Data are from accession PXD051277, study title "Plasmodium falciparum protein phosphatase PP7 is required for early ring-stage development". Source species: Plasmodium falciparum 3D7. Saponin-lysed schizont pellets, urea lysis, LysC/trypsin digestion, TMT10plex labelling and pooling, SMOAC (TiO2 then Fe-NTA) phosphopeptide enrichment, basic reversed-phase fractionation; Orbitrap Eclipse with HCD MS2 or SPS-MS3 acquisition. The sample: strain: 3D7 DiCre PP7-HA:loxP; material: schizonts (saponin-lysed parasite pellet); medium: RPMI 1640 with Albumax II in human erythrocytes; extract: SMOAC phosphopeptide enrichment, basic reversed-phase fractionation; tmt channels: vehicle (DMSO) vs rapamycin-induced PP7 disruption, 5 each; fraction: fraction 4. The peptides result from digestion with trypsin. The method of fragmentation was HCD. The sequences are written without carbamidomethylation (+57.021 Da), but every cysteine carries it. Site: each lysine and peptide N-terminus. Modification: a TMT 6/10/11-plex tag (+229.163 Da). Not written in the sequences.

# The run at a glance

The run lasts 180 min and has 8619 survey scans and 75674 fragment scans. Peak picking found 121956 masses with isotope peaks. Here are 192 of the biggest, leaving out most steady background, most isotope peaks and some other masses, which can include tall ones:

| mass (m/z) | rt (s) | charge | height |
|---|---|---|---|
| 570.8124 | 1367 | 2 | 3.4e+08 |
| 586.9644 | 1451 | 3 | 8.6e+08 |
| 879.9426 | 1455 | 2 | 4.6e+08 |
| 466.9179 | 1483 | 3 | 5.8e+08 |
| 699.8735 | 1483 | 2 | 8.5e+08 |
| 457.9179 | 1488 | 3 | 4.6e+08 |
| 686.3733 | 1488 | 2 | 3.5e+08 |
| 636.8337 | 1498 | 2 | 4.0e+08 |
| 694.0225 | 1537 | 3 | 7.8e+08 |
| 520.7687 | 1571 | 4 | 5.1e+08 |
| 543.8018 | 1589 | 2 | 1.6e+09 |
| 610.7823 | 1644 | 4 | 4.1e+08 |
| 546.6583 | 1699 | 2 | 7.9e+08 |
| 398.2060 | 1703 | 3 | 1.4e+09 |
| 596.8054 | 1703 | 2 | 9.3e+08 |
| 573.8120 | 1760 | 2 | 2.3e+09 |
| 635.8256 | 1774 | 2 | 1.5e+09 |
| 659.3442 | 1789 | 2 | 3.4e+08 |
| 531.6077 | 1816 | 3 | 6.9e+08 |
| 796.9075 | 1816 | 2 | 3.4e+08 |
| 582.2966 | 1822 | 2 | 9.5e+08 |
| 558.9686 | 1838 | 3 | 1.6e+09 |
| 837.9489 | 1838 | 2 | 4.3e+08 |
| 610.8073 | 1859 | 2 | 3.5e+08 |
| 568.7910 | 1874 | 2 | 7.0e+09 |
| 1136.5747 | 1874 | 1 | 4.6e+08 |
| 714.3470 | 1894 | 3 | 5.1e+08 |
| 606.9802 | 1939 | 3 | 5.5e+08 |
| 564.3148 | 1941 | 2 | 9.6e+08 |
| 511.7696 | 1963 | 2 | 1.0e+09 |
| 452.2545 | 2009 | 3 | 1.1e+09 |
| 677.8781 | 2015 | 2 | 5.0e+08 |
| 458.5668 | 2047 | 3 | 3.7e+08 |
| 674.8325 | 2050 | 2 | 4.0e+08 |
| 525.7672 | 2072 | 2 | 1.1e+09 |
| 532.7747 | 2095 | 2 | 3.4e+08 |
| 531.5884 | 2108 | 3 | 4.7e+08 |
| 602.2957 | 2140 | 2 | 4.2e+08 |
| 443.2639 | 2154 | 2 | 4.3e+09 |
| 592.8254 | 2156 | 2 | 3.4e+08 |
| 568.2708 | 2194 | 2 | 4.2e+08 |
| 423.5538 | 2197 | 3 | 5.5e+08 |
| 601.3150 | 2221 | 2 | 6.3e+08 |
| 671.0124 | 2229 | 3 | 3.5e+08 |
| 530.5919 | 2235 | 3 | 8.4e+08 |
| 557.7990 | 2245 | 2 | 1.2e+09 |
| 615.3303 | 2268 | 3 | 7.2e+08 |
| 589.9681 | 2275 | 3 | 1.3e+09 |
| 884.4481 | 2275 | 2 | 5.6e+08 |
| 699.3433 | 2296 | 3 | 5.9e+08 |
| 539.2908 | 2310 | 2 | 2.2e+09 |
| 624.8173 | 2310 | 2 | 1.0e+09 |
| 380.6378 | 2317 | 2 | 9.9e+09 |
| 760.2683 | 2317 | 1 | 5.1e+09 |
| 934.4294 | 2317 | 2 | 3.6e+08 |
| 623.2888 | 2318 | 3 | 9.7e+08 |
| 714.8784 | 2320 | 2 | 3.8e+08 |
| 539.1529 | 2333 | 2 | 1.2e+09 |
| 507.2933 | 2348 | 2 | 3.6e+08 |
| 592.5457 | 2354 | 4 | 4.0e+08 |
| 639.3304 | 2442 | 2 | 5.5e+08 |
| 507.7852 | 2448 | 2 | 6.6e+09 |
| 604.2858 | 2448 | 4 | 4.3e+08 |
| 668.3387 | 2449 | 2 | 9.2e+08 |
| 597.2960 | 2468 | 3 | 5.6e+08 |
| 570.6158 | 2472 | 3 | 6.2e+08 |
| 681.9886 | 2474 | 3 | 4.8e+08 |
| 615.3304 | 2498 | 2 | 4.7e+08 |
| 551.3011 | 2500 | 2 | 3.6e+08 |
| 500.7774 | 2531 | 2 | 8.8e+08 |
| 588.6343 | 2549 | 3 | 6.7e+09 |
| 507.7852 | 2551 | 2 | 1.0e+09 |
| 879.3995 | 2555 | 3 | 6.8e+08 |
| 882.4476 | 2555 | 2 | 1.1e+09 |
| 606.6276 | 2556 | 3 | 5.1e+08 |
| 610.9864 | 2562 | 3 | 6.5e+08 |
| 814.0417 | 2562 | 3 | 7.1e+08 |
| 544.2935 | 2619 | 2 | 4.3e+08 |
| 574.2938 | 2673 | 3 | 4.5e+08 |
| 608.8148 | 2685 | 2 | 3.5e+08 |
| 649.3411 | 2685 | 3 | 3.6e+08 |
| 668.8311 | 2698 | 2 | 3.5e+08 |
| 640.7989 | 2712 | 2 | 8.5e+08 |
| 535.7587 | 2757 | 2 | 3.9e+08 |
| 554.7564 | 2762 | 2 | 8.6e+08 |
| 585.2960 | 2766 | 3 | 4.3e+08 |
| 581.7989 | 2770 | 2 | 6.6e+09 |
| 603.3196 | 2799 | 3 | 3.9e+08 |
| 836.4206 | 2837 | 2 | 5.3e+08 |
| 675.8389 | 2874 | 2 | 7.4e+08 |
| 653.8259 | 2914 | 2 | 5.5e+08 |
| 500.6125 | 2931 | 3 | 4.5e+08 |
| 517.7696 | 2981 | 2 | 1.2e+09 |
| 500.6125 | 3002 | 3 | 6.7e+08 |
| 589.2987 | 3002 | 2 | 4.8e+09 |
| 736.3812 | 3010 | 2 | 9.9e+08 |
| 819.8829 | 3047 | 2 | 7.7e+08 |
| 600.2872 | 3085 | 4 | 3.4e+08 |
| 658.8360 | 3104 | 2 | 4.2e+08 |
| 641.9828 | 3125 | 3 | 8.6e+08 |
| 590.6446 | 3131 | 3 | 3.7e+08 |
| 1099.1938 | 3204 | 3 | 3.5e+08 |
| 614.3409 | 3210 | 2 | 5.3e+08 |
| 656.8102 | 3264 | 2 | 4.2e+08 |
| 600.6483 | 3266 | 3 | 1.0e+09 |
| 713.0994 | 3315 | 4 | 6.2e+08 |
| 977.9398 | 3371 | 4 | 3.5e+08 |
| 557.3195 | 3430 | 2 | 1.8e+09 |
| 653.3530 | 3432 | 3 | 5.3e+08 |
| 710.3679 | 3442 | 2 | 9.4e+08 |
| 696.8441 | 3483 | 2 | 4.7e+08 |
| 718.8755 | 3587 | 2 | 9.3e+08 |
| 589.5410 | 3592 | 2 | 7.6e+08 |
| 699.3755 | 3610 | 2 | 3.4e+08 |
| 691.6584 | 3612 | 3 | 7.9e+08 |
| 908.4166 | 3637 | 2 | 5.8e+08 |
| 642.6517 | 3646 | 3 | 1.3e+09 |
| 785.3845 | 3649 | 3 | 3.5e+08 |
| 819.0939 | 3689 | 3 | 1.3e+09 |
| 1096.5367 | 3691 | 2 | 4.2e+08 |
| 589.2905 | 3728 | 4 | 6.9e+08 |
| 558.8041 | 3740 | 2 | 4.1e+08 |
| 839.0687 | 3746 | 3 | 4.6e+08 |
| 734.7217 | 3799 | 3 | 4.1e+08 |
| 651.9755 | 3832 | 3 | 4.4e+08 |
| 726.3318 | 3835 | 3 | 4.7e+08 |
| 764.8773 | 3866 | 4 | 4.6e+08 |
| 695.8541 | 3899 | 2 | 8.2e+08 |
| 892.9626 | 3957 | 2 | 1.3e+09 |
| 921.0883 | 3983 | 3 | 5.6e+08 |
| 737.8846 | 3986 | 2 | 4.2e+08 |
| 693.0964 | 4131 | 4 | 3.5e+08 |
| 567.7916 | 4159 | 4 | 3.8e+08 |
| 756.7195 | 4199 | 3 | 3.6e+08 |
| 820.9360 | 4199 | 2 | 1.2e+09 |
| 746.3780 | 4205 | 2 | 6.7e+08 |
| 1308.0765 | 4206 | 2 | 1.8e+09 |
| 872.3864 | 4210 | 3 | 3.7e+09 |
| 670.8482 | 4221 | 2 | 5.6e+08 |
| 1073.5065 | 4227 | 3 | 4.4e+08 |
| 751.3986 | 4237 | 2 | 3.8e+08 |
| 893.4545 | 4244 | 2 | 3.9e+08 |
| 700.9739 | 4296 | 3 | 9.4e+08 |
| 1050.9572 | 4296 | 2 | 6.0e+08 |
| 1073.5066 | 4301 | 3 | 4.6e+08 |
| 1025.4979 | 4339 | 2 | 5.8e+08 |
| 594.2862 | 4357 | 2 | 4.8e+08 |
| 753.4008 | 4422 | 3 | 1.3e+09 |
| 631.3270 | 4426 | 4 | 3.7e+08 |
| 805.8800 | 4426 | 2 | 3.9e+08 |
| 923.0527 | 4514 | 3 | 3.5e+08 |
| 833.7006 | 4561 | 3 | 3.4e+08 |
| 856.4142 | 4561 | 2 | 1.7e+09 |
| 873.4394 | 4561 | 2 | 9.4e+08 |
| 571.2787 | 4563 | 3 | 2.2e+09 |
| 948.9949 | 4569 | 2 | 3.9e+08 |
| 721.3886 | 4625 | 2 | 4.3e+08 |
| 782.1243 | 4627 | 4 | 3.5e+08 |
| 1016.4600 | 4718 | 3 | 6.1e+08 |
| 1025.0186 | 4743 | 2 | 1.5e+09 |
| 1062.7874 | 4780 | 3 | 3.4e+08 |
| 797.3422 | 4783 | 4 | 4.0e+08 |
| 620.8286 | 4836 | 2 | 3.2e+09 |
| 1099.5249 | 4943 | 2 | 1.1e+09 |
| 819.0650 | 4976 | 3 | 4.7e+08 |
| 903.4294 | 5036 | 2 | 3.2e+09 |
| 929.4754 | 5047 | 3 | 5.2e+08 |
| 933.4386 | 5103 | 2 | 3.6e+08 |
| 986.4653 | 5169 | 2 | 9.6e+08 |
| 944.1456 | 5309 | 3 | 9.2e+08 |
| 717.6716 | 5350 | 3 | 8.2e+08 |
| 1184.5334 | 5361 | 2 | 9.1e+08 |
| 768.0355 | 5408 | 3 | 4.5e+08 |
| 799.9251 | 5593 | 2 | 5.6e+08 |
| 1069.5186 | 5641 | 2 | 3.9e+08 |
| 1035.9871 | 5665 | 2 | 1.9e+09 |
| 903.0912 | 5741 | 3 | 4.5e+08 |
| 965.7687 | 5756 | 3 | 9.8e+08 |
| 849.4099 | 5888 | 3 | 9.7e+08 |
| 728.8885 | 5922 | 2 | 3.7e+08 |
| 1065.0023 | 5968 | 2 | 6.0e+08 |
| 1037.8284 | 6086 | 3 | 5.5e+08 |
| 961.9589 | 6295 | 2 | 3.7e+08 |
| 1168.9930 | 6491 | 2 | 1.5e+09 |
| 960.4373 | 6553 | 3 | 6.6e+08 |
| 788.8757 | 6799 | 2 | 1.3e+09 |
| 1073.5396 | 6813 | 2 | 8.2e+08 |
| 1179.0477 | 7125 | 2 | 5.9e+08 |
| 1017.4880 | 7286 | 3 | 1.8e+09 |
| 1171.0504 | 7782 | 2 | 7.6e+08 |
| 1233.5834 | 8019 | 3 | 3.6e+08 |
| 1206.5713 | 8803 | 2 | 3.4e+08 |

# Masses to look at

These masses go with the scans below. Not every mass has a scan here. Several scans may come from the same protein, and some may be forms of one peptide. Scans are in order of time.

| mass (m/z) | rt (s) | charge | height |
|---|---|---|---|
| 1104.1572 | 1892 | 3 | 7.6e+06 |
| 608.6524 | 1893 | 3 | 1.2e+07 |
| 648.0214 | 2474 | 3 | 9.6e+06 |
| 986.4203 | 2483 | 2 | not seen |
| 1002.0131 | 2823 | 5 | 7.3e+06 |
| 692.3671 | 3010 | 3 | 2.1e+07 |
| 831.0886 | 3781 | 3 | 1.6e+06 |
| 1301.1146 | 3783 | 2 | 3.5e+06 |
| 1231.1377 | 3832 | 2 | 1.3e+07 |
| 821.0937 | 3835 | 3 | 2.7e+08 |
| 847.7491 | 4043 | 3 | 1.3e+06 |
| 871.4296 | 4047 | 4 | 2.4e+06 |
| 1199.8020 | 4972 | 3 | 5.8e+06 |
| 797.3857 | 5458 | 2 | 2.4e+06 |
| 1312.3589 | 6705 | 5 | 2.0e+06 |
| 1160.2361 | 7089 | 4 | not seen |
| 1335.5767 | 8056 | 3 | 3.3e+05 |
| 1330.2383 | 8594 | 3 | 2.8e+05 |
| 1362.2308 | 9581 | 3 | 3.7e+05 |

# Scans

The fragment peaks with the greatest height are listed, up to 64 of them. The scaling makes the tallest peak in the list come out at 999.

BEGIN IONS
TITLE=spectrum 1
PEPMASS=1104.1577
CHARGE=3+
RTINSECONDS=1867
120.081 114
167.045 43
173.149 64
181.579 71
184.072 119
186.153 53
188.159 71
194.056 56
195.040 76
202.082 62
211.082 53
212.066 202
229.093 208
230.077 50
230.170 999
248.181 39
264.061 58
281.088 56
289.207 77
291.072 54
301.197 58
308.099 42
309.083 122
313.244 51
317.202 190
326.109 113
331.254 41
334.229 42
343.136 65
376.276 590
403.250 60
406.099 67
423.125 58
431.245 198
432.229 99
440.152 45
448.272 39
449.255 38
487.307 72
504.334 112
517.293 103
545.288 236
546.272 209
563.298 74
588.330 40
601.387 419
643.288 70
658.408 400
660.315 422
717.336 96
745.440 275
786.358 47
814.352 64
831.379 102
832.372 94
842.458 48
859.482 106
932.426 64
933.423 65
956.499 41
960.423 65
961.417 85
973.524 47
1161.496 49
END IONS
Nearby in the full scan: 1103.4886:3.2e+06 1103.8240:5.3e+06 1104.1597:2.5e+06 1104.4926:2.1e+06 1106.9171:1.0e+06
Peak annotations: none made
Rank 1: no peptide assigned

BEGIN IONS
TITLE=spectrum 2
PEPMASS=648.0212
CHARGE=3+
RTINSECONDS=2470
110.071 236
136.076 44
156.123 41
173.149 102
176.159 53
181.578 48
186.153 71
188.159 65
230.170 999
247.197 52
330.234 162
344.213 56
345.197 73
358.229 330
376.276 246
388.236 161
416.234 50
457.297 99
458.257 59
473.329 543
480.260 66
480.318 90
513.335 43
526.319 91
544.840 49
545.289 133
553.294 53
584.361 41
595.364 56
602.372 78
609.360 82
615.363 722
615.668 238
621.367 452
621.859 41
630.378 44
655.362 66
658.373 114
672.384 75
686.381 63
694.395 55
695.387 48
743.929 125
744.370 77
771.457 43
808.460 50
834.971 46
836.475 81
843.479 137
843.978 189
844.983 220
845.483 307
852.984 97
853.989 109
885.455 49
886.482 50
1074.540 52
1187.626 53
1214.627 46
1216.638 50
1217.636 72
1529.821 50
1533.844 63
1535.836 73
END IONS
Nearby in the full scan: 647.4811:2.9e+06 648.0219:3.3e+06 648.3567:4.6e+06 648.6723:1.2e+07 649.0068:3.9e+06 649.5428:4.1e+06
Peak annotations:
- y1 +K, 376.276
- y2 +P, 473.329
- y3 +E, 602.372
- y4(2+) +K, 480.318
- y5(2+) +E, 544.840
- y6(2+) +T, 595.364
- b1 +Q, 358.229
- b2 +V, 457.297
- y3-H2O, 584.361
- y8-H3PO4(2+), 694.395
- y9-H3PO4(2+), 743.929
- b3-H3PO4, 526.319
- b4-H3PO4, 655.362
- b6-H3PO4, 885.455
- b7-H3PO4(2+), 621.859
- b8-H3PO4(2+), 686.381
- a1, 330.234
- precursor-H3PO4(3+), 615.363
- cleaved tag, 230.170
Rank 1: QVS(+79.97)ETEKEPK
P(correct): 0.98
Alternatives: none in contention
Source protein: non-specific serine/threonine protein kinase (PF3D7_1247500, Q8I4V7)

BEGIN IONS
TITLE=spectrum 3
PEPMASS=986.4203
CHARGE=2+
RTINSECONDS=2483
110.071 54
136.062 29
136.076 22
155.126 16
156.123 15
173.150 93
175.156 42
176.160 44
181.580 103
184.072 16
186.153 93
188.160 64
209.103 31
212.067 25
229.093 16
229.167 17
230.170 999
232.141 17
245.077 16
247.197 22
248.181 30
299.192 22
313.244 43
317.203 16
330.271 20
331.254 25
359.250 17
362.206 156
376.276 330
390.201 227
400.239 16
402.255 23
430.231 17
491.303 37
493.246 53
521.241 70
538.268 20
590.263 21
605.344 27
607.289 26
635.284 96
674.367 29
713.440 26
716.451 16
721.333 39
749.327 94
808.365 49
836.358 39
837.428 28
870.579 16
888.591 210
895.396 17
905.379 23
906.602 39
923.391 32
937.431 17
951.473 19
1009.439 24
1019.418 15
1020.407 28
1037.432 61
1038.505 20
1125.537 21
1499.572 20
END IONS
Peak annotations:
- y1 +K, 376.276
- y2 +D, 491.303
- y3 +N, 605.344
- b1 +C, 390.201
- b2 +M, 521.241
- b3 +N, 635.284
- b4 +N, 749.327
- b5 +S, 836.358
- b6 +S, 923.391
- b7 +N, 1037.432
- y1-NH3, 359.250
- y4-H3PO4, 674.367
- y5-H3PO4, 837.428
- y6-H3PO4, 951.473
- y7-H3PO4, 1038.505
- y8-H3PO4, 1125.537
- b6-H2O, 905.379
- b7-H2O, 1019.418
- b7-NH3, 1020.407
- a1, 362.206
- a2, 493.246
- a3, 607.289
- a4, 721.333
- a5, 808.365
- a6, 895.396
- a7, 1009.439
- precursor-H3PO4(2+), 937.431
- Imm-Y, 136.076
- cleaved tag, 230.170
Rank 1: CMNNSSNYS(+79.97)NDK
P(correct): 0.99
Alternatives: none in contention
Source protein: non-specific serine/threonine protein kinase (PF3D7_1247500, Q8I4V7)

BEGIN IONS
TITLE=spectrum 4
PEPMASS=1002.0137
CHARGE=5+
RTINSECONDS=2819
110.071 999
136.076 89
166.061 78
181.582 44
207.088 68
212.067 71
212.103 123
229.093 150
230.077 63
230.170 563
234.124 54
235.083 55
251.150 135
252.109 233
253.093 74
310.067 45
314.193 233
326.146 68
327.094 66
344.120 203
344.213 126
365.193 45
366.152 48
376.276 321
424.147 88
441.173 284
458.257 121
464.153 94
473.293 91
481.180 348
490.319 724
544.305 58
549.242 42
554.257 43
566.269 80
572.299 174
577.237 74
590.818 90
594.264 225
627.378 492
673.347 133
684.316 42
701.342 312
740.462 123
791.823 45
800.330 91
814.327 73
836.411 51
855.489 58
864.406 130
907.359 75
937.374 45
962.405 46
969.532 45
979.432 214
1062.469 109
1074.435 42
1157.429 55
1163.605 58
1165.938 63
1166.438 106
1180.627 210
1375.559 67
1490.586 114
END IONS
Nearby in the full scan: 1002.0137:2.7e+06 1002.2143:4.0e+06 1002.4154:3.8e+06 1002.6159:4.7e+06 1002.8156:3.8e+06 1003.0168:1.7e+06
Peak annotations:
- y1 +K, 376.276
- y2 +N, 490.319
- y3 +H, 627.378
- y3(2+), 314.193
- y4 +I, 740.462
- y5 +D, 855.489
- y6 +N, 969.532
- y8 +PN, 1180.627
- y8(2+), 590.818
- b1 +N, 344.213
- b2 +N, 458.257
- b3 +N, 572.299
- b4 +E, 701.342
- b5 +Y, 864.406
- b6 +D, 979.432
- y2-NH3, 473.293
- y8-NH3, 1163.605
- b4-NH3, 684.316
- b6-NH3, 962.405
- b7-H3PO4, 1062.469
- a3, 544.305
- a4, 673.347
- a5, 836.411
- internal PN, 212.103
- internal NN, 229.093
- internal ND, 230.077
- internal IH, 251.150
- internal HN, 252.109
- internal DH, 253.093
- internal PNN, 326.146
- internal NND, 344.120
- internal IHN, 365.193
- internal HNN, 366.152
- internal PNND, 441.173
- internal HNND, 481.180
- internal PNNDI, 554.257
- Imm-H, 110.071
- Imm-Y, 136.076
- cleaved tag, 230.170
Rank 1: NNNEYDT(+79.97)ES(+79.97)DDHADQNCDIHNNDIHNNDIPNNDIHNK
P(correct): 0.90
Alternatives: none in contention
Source protein: Cation transporting ATPase, putative (PF3D7_0727800, Q8IBH9)

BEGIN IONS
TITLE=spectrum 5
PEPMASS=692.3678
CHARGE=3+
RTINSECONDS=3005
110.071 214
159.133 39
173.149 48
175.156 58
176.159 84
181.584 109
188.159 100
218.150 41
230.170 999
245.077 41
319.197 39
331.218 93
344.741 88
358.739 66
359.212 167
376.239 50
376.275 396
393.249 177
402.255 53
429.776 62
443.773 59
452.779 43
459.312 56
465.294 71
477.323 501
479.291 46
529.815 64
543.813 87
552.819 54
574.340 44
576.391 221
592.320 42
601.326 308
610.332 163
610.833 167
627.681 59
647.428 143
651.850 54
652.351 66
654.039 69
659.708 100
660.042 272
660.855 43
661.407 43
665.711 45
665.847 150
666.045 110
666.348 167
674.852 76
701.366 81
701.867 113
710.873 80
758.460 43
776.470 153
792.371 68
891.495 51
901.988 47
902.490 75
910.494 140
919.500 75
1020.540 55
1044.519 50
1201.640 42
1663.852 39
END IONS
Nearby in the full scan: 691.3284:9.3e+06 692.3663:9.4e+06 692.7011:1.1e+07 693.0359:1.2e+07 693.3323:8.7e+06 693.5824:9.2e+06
Peak annotations:
- y1 +K, 376.275
- y2 +T, 477.323
- y3 +V, 576.391
- y4 +A, 647.428
- y5 +E, 776.470
- y6 +D, 891.495
- y7 +E, 1020.540
- b1 +E, 359.212
- b2(2+) +K, 358.739
- y2-H2O, 459.312
- y5-H2O, 758.460
- b3-H3PO4(2+), 393.249
- b4-H3PO4(2+), 443.773
- b5-H3PO4(2+), 479.291
- b6-H3PO4(2+), 543.813
- b7-H3PO4, 1201.640
- b7-H3PO4(2+), 601.326
- b8-H3PO4(2+), 665.847
- b9-H3PO4(2+), 701.366
- a1, 331.218
- precursor-H3PO4(3+), 659.708
- internal ED, 245.077
- cleaved tag, 230.170
- b8-H3PO4(2+) isotope, 666.348
- b9-H3PO4(2+) isotope, 701.867
Rank 1: EKS(+79.97)TAEDEAVTK
P(correct): 0.75
Alternatives: EKST(+79.97)AEDEAVTK (0.20)
The fragments leave the site open.
Source protein: V-type proton ATPase subunit G, putative (PF3D7_1323200, Q8IE84)

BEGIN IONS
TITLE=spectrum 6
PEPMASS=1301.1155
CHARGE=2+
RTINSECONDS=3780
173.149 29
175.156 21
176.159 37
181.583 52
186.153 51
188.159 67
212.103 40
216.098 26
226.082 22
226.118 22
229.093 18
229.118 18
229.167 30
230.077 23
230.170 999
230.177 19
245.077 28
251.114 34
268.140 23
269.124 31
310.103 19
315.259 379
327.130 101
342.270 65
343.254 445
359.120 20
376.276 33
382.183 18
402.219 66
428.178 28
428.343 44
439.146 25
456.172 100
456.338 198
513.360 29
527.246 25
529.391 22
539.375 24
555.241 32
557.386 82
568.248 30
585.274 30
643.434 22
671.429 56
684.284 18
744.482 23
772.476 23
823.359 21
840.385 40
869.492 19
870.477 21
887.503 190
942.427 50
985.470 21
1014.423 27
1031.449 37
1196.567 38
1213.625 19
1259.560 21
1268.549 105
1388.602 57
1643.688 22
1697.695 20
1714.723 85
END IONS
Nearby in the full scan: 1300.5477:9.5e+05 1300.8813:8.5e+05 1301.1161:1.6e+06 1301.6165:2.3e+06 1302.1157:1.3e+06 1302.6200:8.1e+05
Peak annotations:
- y9, 1031.449
- y11 +VE, 1259.560
- y12 +E, 1388.602
- y15 +PND, 1714.723
- b1 +I, 343.254
- b2 +L, 456.338
- b3 +T, 557.386
- b4 +N, 671.429
- b5 +T, 772.476
- b6 +D, 887.503
- b9 +PND, 1213.625
- y9-NH3, 1014.423
- y15-NH3, 1697.695
- b3-H2O, 539.375
- b6-H2O, 869.492
- b6-NH3, 870.477
- a1, 315.259
- a2, 428.343
- a3, 529.391
- a4, 643.434
- a5, 744.482
- internal PN, 212.103
- internal TN, 216.098
- internal NN, 229.093
- internal EV, 229.118
- internal ND, 230.077
- internal DE, 245.077
- internal DPN, 327.130
- internal NDE, 359.120
- internal NTDP, 428.178
- internal PNDE, 456.172
- internal PNDEV, 555.241
- internal PNDEVE, 684.284
- cleaved tag, 230.170
Rank 1: ILTNTDPNDEVERQNADNNEA
P(correct): 0.90
Alternatives: none in contention
Source protein: Glycophorin-binding protein 130 (GBP130, Q8I6U8)

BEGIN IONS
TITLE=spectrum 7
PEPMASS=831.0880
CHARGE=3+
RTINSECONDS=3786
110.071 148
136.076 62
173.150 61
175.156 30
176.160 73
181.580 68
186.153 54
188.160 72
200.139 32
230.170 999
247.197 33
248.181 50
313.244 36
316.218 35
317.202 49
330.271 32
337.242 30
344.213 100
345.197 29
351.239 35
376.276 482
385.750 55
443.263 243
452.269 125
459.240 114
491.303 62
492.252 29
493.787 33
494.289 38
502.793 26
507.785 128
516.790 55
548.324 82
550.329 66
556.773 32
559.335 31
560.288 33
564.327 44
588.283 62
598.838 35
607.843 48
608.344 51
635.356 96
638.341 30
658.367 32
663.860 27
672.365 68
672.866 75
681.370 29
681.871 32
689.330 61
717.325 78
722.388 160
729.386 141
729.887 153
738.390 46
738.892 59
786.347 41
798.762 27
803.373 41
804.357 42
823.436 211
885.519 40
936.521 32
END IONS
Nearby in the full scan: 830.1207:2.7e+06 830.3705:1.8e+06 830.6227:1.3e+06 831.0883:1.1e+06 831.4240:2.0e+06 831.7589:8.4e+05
Peak annotations:
- y1 +K, 376.276
- y2 +D, 491.303
- y3 +G, 548.324
- y4 +S, 635.356
- y5 +S, 722.388
- y6 +T, 823.436
- y7 +I, 936.521
- b1 +N, 344.213
- b2(2+) +K, 351.239
- b4(2+) +S(+79.97)D, 492.252
- b5(2+) +E, 556.773
- b3-H3PO4(2+), 385.750
- b4-H3PO4, 885.519
- b4-H3PO4(2+), 443.263
- b5-H3PO4(2+), 507.785
- b6-H3PO4(2+), 564.327
- b7-H3PO4(2+), 607.843
- b8-H3PO4(2+), 672.365
- b9-H3PO4(2+), 729.386
- a1, 316.218
- cleaved tag, 230.170
- b7-H3PO4(2+) isotope, 608.344
- b8-H3PO4(2+) isotope, 672.866
- b9-H3PO4(2+) isotope, 729.887
Rank 1: NKS(+79.97)DEISENITSSGDK
P(correct): 0.99
Alternatives: none in contention
Source protein: non-specific serine/threonine protein kinase (PF3D7_1247500, Q8I4V7)

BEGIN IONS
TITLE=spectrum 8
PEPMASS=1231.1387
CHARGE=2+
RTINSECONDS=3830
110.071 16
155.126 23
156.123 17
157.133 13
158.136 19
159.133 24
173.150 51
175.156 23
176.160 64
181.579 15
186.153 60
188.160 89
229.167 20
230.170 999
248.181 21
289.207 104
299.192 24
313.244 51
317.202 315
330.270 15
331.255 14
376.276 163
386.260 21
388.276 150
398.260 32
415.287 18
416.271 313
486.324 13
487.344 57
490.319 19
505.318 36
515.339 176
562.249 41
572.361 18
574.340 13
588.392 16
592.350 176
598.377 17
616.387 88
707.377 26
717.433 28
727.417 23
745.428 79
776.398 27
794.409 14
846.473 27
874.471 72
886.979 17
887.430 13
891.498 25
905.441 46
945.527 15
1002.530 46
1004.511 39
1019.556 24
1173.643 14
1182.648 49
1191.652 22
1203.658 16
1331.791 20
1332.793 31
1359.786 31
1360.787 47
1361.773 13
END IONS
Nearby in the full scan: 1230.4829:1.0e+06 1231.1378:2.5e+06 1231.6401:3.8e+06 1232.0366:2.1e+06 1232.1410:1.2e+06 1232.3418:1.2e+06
Peak annotations:
- y1 +K, 376.276
- y2 +E, 505.318
- y3 +S, 592.350
- y4 +D, 707.377
- y9(2+), 794.409
- b1 +S, 317.202
- b2 +V, 416.271
- b3 +V, 515.339
- b4 +T, 616.387
- b5 +E, 745.428
- b6 +E, 874.471
- b7 +Q, 1002.530
- b8 +K, 1359.786
- y3-H2O, 574.340
- y5-H3PO4, 776.398
- y6-H3PO4, 905.441
- y7-H3PO4, 1004.511
- y8-H3PO4, 1361.773
- b2-H2O, 398.260
- b4-H2O, 598.377
- b5-H2O, 727.417
- a1, 289.207
- a2, 388.276
- a3, 487.344
- a4, 588.392
- a5, 717.433
- a6, 846.473
- a8, 1331.791
- internal QK, 486.324
- cleaved tag, 230.170
- a8 isotope, 1332.793
- b8 isotope, 1360.787
Rank 1: SVVTEEQKVES(+79.97)DSEK
P(correct): 0.99
Alternatives: none in contention
Source protein: Glycophorin-binding protein 130 (GBP130, Q8I6U8)

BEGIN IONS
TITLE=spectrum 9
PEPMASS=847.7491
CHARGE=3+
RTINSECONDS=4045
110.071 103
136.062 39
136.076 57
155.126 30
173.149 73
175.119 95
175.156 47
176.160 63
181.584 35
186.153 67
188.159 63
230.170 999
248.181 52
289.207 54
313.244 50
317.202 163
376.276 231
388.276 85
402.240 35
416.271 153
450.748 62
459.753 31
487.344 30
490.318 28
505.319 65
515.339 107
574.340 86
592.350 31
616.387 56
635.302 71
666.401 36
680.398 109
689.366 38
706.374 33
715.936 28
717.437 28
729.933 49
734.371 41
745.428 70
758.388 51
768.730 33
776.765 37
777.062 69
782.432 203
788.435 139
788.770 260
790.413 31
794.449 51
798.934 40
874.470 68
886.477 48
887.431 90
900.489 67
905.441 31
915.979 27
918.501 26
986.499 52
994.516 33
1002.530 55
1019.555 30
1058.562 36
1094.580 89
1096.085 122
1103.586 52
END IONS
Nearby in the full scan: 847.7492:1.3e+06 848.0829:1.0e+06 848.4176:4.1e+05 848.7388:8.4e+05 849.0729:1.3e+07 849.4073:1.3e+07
Compared with scan 8, this peptide measures about 79.96 Da heavier. Recurring here: that scan's b2, b3, b4, b5, b6, b7, y1 and y2.
Peak annotations:
- y1 +K, 376.276
- y2 +E, 505.319
- b1 +S, 317.202
- b2 +V, 416.271
- b3 +V, 515.339
- b4 +T, 616.387
- b5 +E, 745.428
- b6 +E, 874.470
- b7 +Q, 1002.530
- b8(2+) +K, 680.398
- b9(2+) +V, 729.933
- b10(2+) +E, 794.449
- y3-H3PO4, 574.340
- y4-H3PO4, 689.366
- b12-H3PO4(2+), 886.477
- a1, 289.207
- a2, 388.276
- a3, 487.344
- a5, 717.437
- cleaved tag, 230.170
Rank 1: SVVTEEQKVES(+79.97)DS(+79.97)EK
P(correct): 0.99
Alternatives: none in contention
Source protein: Glycophorin-binding protein 130 (GBP130, Q8I6U8)

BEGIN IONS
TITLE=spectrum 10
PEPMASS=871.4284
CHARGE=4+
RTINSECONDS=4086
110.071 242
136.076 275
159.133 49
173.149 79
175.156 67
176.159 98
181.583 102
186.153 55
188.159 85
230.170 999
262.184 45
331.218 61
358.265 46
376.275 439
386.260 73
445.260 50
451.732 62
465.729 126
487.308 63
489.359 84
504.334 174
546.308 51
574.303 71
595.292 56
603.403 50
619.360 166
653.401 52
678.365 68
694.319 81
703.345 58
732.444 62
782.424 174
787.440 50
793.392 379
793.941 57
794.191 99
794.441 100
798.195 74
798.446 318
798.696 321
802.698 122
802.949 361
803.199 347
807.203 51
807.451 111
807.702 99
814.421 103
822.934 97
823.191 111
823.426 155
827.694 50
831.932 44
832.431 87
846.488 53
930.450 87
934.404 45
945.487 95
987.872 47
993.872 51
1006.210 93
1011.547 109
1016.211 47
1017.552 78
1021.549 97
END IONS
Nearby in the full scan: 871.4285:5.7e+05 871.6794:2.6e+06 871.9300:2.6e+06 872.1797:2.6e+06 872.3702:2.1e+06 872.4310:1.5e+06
Peak annotations: none made
Rank 1: not identified

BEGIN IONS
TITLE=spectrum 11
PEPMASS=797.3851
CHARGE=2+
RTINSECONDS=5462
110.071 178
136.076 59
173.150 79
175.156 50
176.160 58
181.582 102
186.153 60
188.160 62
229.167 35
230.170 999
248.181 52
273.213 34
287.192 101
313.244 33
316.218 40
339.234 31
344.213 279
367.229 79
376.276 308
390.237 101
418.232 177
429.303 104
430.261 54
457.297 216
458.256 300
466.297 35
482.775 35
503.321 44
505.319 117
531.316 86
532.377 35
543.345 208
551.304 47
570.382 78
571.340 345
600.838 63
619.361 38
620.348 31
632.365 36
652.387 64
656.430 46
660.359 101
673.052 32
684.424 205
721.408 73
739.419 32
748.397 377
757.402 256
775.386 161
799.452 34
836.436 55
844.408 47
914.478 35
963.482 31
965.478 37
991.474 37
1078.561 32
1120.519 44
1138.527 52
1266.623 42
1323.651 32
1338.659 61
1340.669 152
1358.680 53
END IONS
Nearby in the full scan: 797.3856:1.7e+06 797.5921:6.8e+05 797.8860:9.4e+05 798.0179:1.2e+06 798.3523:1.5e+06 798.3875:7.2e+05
Peak annotations:
- y1 +K, 376.276
- y2 +E, 505.319
- y3 +F, 652.387
- b1 +G, 287.192
- b2 +M, 418.232
- b3 +L, 531.316
- b4 +E, 660.359
- b5 +D, 775.386
- y4-H3PO4, 721.408
- y5-H3PO4, 836.436
- y6-H3PO4, 965.478
- y7-H3PO4, 1078.561
- b6-H3PO4, 844.408
- b7-H3PO4, 991.474
- b8-H3PO4, 1120.519
- a2, 390.237
- a3, 503.321
- a4, 632.365
- precursor-H3PO4(2+), 748.397
- cleaved tag, 230.170
Rank 1: GMLEDS(+79.97)FEK
P(correct): 0.99
Alternatives: none in contention
Source protein: Tetratricopeptide repeat protein, putative (PF3D7_0926500, Q8I2P4)

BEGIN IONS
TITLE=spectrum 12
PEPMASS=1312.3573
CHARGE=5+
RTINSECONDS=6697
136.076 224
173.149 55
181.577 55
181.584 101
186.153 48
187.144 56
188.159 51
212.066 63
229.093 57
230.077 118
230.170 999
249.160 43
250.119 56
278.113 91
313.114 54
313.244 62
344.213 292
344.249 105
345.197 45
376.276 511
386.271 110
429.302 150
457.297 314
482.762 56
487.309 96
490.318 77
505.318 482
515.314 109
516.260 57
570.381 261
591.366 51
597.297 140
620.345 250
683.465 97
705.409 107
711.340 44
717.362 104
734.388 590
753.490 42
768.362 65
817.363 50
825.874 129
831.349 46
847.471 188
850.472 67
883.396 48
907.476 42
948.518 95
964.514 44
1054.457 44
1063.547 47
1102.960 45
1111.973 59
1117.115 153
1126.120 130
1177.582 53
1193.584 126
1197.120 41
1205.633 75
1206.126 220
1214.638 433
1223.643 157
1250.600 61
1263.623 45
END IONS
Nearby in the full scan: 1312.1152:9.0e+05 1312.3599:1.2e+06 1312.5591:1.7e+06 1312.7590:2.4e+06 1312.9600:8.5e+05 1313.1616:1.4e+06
Peak annotations: none made
Rank 1: not identified

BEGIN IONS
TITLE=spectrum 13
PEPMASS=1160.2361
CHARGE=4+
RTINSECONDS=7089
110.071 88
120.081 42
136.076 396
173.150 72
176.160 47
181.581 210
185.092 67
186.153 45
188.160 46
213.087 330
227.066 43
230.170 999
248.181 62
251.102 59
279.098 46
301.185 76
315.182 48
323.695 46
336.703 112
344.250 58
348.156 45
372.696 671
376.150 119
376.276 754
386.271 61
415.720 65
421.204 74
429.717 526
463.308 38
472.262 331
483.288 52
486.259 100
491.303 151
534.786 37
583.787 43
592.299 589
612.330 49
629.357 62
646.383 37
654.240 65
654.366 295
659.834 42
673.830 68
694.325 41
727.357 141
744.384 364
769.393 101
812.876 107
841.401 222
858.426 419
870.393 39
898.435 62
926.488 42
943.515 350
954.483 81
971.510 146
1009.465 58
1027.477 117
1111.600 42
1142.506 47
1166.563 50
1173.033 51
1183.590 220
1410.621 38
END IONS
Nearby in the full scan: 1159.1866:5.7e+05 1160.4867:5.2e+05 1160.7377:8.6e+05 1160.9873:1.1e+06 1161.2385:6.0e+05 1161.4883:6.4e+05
Peak annotations: none made
Rank 1: unassigned

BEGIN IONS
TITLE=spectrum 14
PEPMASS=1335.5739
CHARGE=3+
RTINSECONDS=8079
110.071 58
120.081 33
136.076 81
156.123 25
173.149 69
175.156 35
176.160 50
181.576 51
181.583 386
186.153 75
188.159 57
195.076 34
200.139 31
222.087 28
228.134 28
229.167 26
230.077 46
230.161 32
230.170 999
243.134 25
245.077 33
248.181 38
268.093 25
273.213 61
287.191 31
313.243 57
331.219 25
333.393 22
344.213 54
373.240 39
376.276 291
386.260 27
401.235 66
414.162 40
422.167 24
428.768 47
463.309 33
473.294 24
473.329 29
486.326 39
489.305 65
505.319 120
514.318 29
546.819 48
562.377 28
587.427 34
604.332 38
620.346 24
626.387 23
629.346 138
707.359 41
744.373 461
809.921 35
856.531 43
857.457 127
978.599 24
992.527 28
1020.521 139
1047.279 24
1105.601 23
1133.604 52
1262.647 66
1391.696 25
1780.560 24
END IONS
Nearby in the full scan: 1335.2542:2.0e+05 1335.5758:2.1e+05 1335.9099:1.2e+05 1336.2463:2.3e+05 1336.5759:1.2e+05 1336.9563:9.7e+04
Peak annotations:
- y1 +K, 376.276
- y2 +E, 505.319
- y3 +D, 620.346
- y4(2+) +K, 489.305
- y5(2+) +D, 546.819
- y6(2+) +D, 604.332
- b1 +G, 287.191
- b2 +N, 401.235
- b3 +L, 514.318
- b4 +D, 629.346
- b5 +D, 744.373
- b6 +I, 857.457
- b7 +Y, 1020.521
- b8 +L, 1133.604
- b9 +E, 1262.647
- b10 +E, 1391.696
- y10-H3PO4(2+), 809.921
- a2, 373.240
- a3, 486.326
- a7, 992.527
- Imm-Y, 136.076
- cleaved tag, 230.170
Rank 1: GNLDDIYLEES(+79.97)DM(+15.99)S(+79.97)STIS(+79.97)INDDDKDEK
P(correct): 0.25
Alternatives: GNLDDIYLEES(+79.97)DM(+15.99)SS(+79.97)TIS(+79.97)INDDDKDEK (0.20); GNLDDIYLEESDM(+15.99)S(+79.97)S(+79.97)TIS(+79.97)INDDDKDEK (0.15); GNLDDIYLEES(+79.97)DM(+15.99)SST(+79.97)IS(+79.97)INDDDKDEK (0.10); another sequence or form (0.30)
The fragments leave the site open.
Source protein: Kelch protein K10 (PF3D7_1022600, Q8IJH9), if the peptide is right

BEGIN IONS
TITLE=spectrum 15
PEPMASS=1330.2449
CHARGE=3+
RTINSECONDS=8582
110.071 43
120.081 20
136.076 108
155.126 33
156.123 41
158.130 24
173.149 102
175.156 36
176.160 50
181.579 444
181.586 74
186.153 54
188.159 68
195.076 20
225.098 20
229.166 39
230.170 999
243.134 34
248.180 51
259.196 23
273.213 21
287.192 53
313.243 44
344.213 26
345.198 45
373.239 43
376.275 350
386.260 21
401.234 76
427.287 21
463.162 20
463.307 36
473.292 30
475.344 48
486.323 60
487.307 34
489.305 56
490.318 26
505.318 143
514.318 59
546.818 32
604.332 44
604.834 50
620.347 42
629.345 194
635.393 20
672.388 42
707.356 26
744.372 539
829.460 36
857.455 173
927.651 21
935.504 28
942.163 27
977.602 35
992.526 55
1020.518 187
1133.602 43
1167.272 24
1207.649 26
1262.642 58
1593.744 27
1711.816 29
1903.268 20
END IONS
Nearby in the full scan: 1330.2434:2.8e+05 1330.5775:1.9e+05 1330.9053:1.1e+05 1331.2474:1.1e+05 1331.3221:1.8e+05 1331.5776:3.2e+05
Peak annotations:
- y1 +K, 376.275
- y2 +E, 505.318
- y3 +D, 620.347
- y4 +K, 977.602
- y4(2+), 489.305
- y5(2+) +D, 546.818
- y6 +D, 1207.649
- y6(2+), 604.332
- b1 +G, 287.192
- b2 +N, 401.234
- b3 +L, 514.318
- b4 +D, 629.345
- b5 +D, 744.372
- b6 +I, 857.455
- b7 +Y, 1020.518
- b8 +L, 1133.602
- b9 +E, 1262.642
- b12 +ESD, 1593.744
- y2-H2O, 487.307
- a1, 259.196
- a2, 373.239
- a3, 486.323
- a6, 829.460
- a7, 992.526
- internal LE, 243.134
- internal DK, 473.292
- Imm-Y, 136.076
- cleaved tag, 230.170
- y6(2+) isotope, 604.834
Rank 1: GNLDDIYLEESDMS(+79.97)S(+79.97)TIS(+79.97)INDDDKDEK
P(correct): 0.25
Alternatives: GNLDDIYLEESDMSS(+79.97)T(+79.97)IS(+79.97)INDDDKDEK (0.20); GNLDDIYLEESDMS(+79.97)ST(+79.97)IS(+79.97)INDDDKDEK (0.15); GNLDDIYLEESDMS(+79.97)S(+79.97)T(+79.97)ISINDDDKDEK (0.15); another sequence or form (0.25)
The fragments leave the site open.
Source protein: Kelch protein K10 (PF3D7_1022600, Q8IJH9), if the peptide is right

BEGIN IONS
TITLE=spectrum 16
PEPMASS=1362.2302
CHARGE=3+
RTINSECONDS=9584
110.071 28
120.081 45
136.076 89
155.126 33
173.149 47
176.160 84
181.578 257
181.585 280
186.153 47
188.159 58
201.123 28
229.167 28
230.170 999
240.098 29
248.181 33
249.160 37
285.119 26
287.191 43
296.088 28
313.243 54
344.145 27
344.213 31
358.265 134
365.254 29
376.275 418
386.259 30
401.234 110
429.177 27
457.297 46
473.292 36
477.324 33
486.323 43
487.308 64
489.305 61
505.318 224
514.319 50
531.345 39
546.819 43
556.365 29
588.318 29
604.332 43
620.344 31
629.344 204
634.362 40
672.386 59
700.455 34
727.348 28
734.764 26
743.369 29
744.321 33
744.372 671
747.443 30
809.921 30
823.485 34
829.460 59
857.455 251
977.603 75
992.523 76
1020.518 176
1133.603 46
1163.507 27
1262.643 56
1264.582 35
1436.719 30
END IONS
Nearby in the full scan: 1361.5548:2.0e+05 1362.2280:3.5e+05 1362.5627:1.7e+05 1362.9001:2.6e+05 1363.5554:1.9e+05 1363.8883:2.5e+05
Peak annotations:
- y1 +K, 376.275
- y2 +E, 505.318
- y3 +D, 620.344
- y4 +K, 977.603
- y4(2+), 489.305
- y5(2+) +D, 546.819
- y6(2+) +D, 604.332
- y8 +ND, 1436.719
- b1 +G, 287.191
- b2 +N, 401.234
- b3 +L, 514.319
- b4 +D, 629.344
- b5 +D, 744.372
- b6 +I, 857.455
- b7 +Y, 1020.518
- b8 +L, 1133.603
- b9 +E, 1262.643
- y1-H2O, 358.265
- y2-H2O, 487.308
- y10-H3PO4(2+), 809.921
- b5-NH3, 727.348
- a3, 486.323
- a6, 829.460
- a7, 992.523
- internal LDD, 344.145
- internal DK, 473.292
- internal DDK, 588.318
- Imm-Y, 136.076
- cleaved tag, 230.170
Rank 1: GNLDDIYLEES(+79.97)DM(+15.99)S(+79.97)S(+79.97)TIS(+79.97)INDDDKDEK
P(correct): 0.40
Alternatives: GNLDDIYLEES(+79.97)DM(+15.99)SS(+79.97)T(+79.97)IS(+79.97)INDDDKDEK (0.20); GNLDDIYLEES(+79.97)DM(+15.99)S(+79.97)ST(+79.97)IS(+79.97)INDDDKDEK (0.20); GNLDDIYLEESDM(+15.99)S(+79.97)S(+79.97)T(+79.97)IS(+79.97)INDDDKDEK (0.15)
The fragments leave the site open.
Source protein: Kelch protein K10 (PF3D7_1022600, Q8IJH9)

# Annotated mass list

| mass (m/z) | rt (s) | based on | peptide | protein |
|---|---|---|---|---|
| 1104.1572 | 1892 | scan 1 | unlabelled | - |
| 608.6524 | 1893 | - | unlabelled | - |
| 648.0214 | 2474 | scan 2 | QVS(+79.97)ETEKEPK | non-specific serine/threonine protein kinase (Q8I4V7) |
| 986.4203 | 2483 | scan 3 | CMNNSSNYS(+79.97)NDK | non-specific serine/threonine protein kinase (Q8I4V7) |
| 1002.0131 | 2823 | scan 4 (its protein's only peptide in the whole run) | NNNEYDT(+79.97)ES(+79.97)DDHADQNCDIHNNDIHNNDIPNNDIHNK | Cation transporting ATPase, putative (Q8IBH9) (rests on one peptide) |
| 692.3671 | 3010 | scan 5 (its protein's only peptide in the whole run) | EKS(+79.97)TAEDEAVTK (site uncertain) | V-type proton ATPase subunit G, putative (Q8IE84) (rests on one peptide) |
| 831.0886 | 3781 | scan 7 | NKS(+79.97)DEISENITSSGDK | non-specific serine/threonine protein kinase (Q8I4V7) |
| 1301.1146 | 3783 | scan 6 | ILTNTDPNDEVERQNADNNEA | GBP130 |
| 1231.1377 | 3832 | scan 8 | SVVTEEQKVES(+79.97)DSEK | GBP130 |
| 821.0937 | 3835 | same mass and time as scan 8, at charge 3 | SVVTEEQKVES(+79.97)DSEK | GBP130 |
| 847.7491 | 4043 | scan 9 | SVVTEEQKVES(+79.97)DS(+79.97)EK | GBP130 |
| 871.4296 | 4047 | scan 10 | unlabelled | - |
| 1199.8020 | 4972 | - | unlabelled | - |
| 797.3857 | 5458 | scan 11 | GMLEDS(+79.97)FEK | Tetratricopeptide repeat protein, putative (Q8I2P4) |
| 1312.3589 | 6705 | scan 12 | unlabelled | - |
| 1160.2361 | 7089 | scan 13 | unlabelled | - |
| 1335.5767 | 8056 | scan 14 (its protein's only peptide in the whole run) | GNLDDIYLEES(+79.97)DM(+15.99)S(+79.97)STIS(+79.97)INDDDKDEK (only a guess) | Kelch protein K10 (Q8IJH9), if the peptide is right (rests on one peptide) |
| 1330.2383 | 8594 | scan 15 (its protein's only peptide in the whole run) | GNLDDIYLEESDMS(+79.97)S(+79.97)TIS(+79.97)INDDDKDEK (only a guess) | Kelch protein K10 (Q8IJH9), if the peptide is right (rests on one peptide) |
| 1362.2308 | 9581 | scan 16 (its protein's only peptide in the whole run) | GNLDDIYLEES(+79.97)DM(+15.99)S(+79.97)S(+79.97)TIS(+79.97)INDDDKDEK (site uncertain) | Kelch protein K10 (Q8IJH9) (rests on one peptide) |

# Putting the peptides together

- Scans 2, 3 and 7: 3 peptides of non-specific serine/threonine protein kinase (PF3D7_1247500, Q8I4V7). These scans cover residues 395-404, 525-540 and 599-610 of its 909 residues.
- Scans 6, 8 and 9: 2 peptides of Glycophorin-binding protein 130 (GBP130, Q8I6U8). These scans cover residues 125-139 and 804-824 of its 824 residues.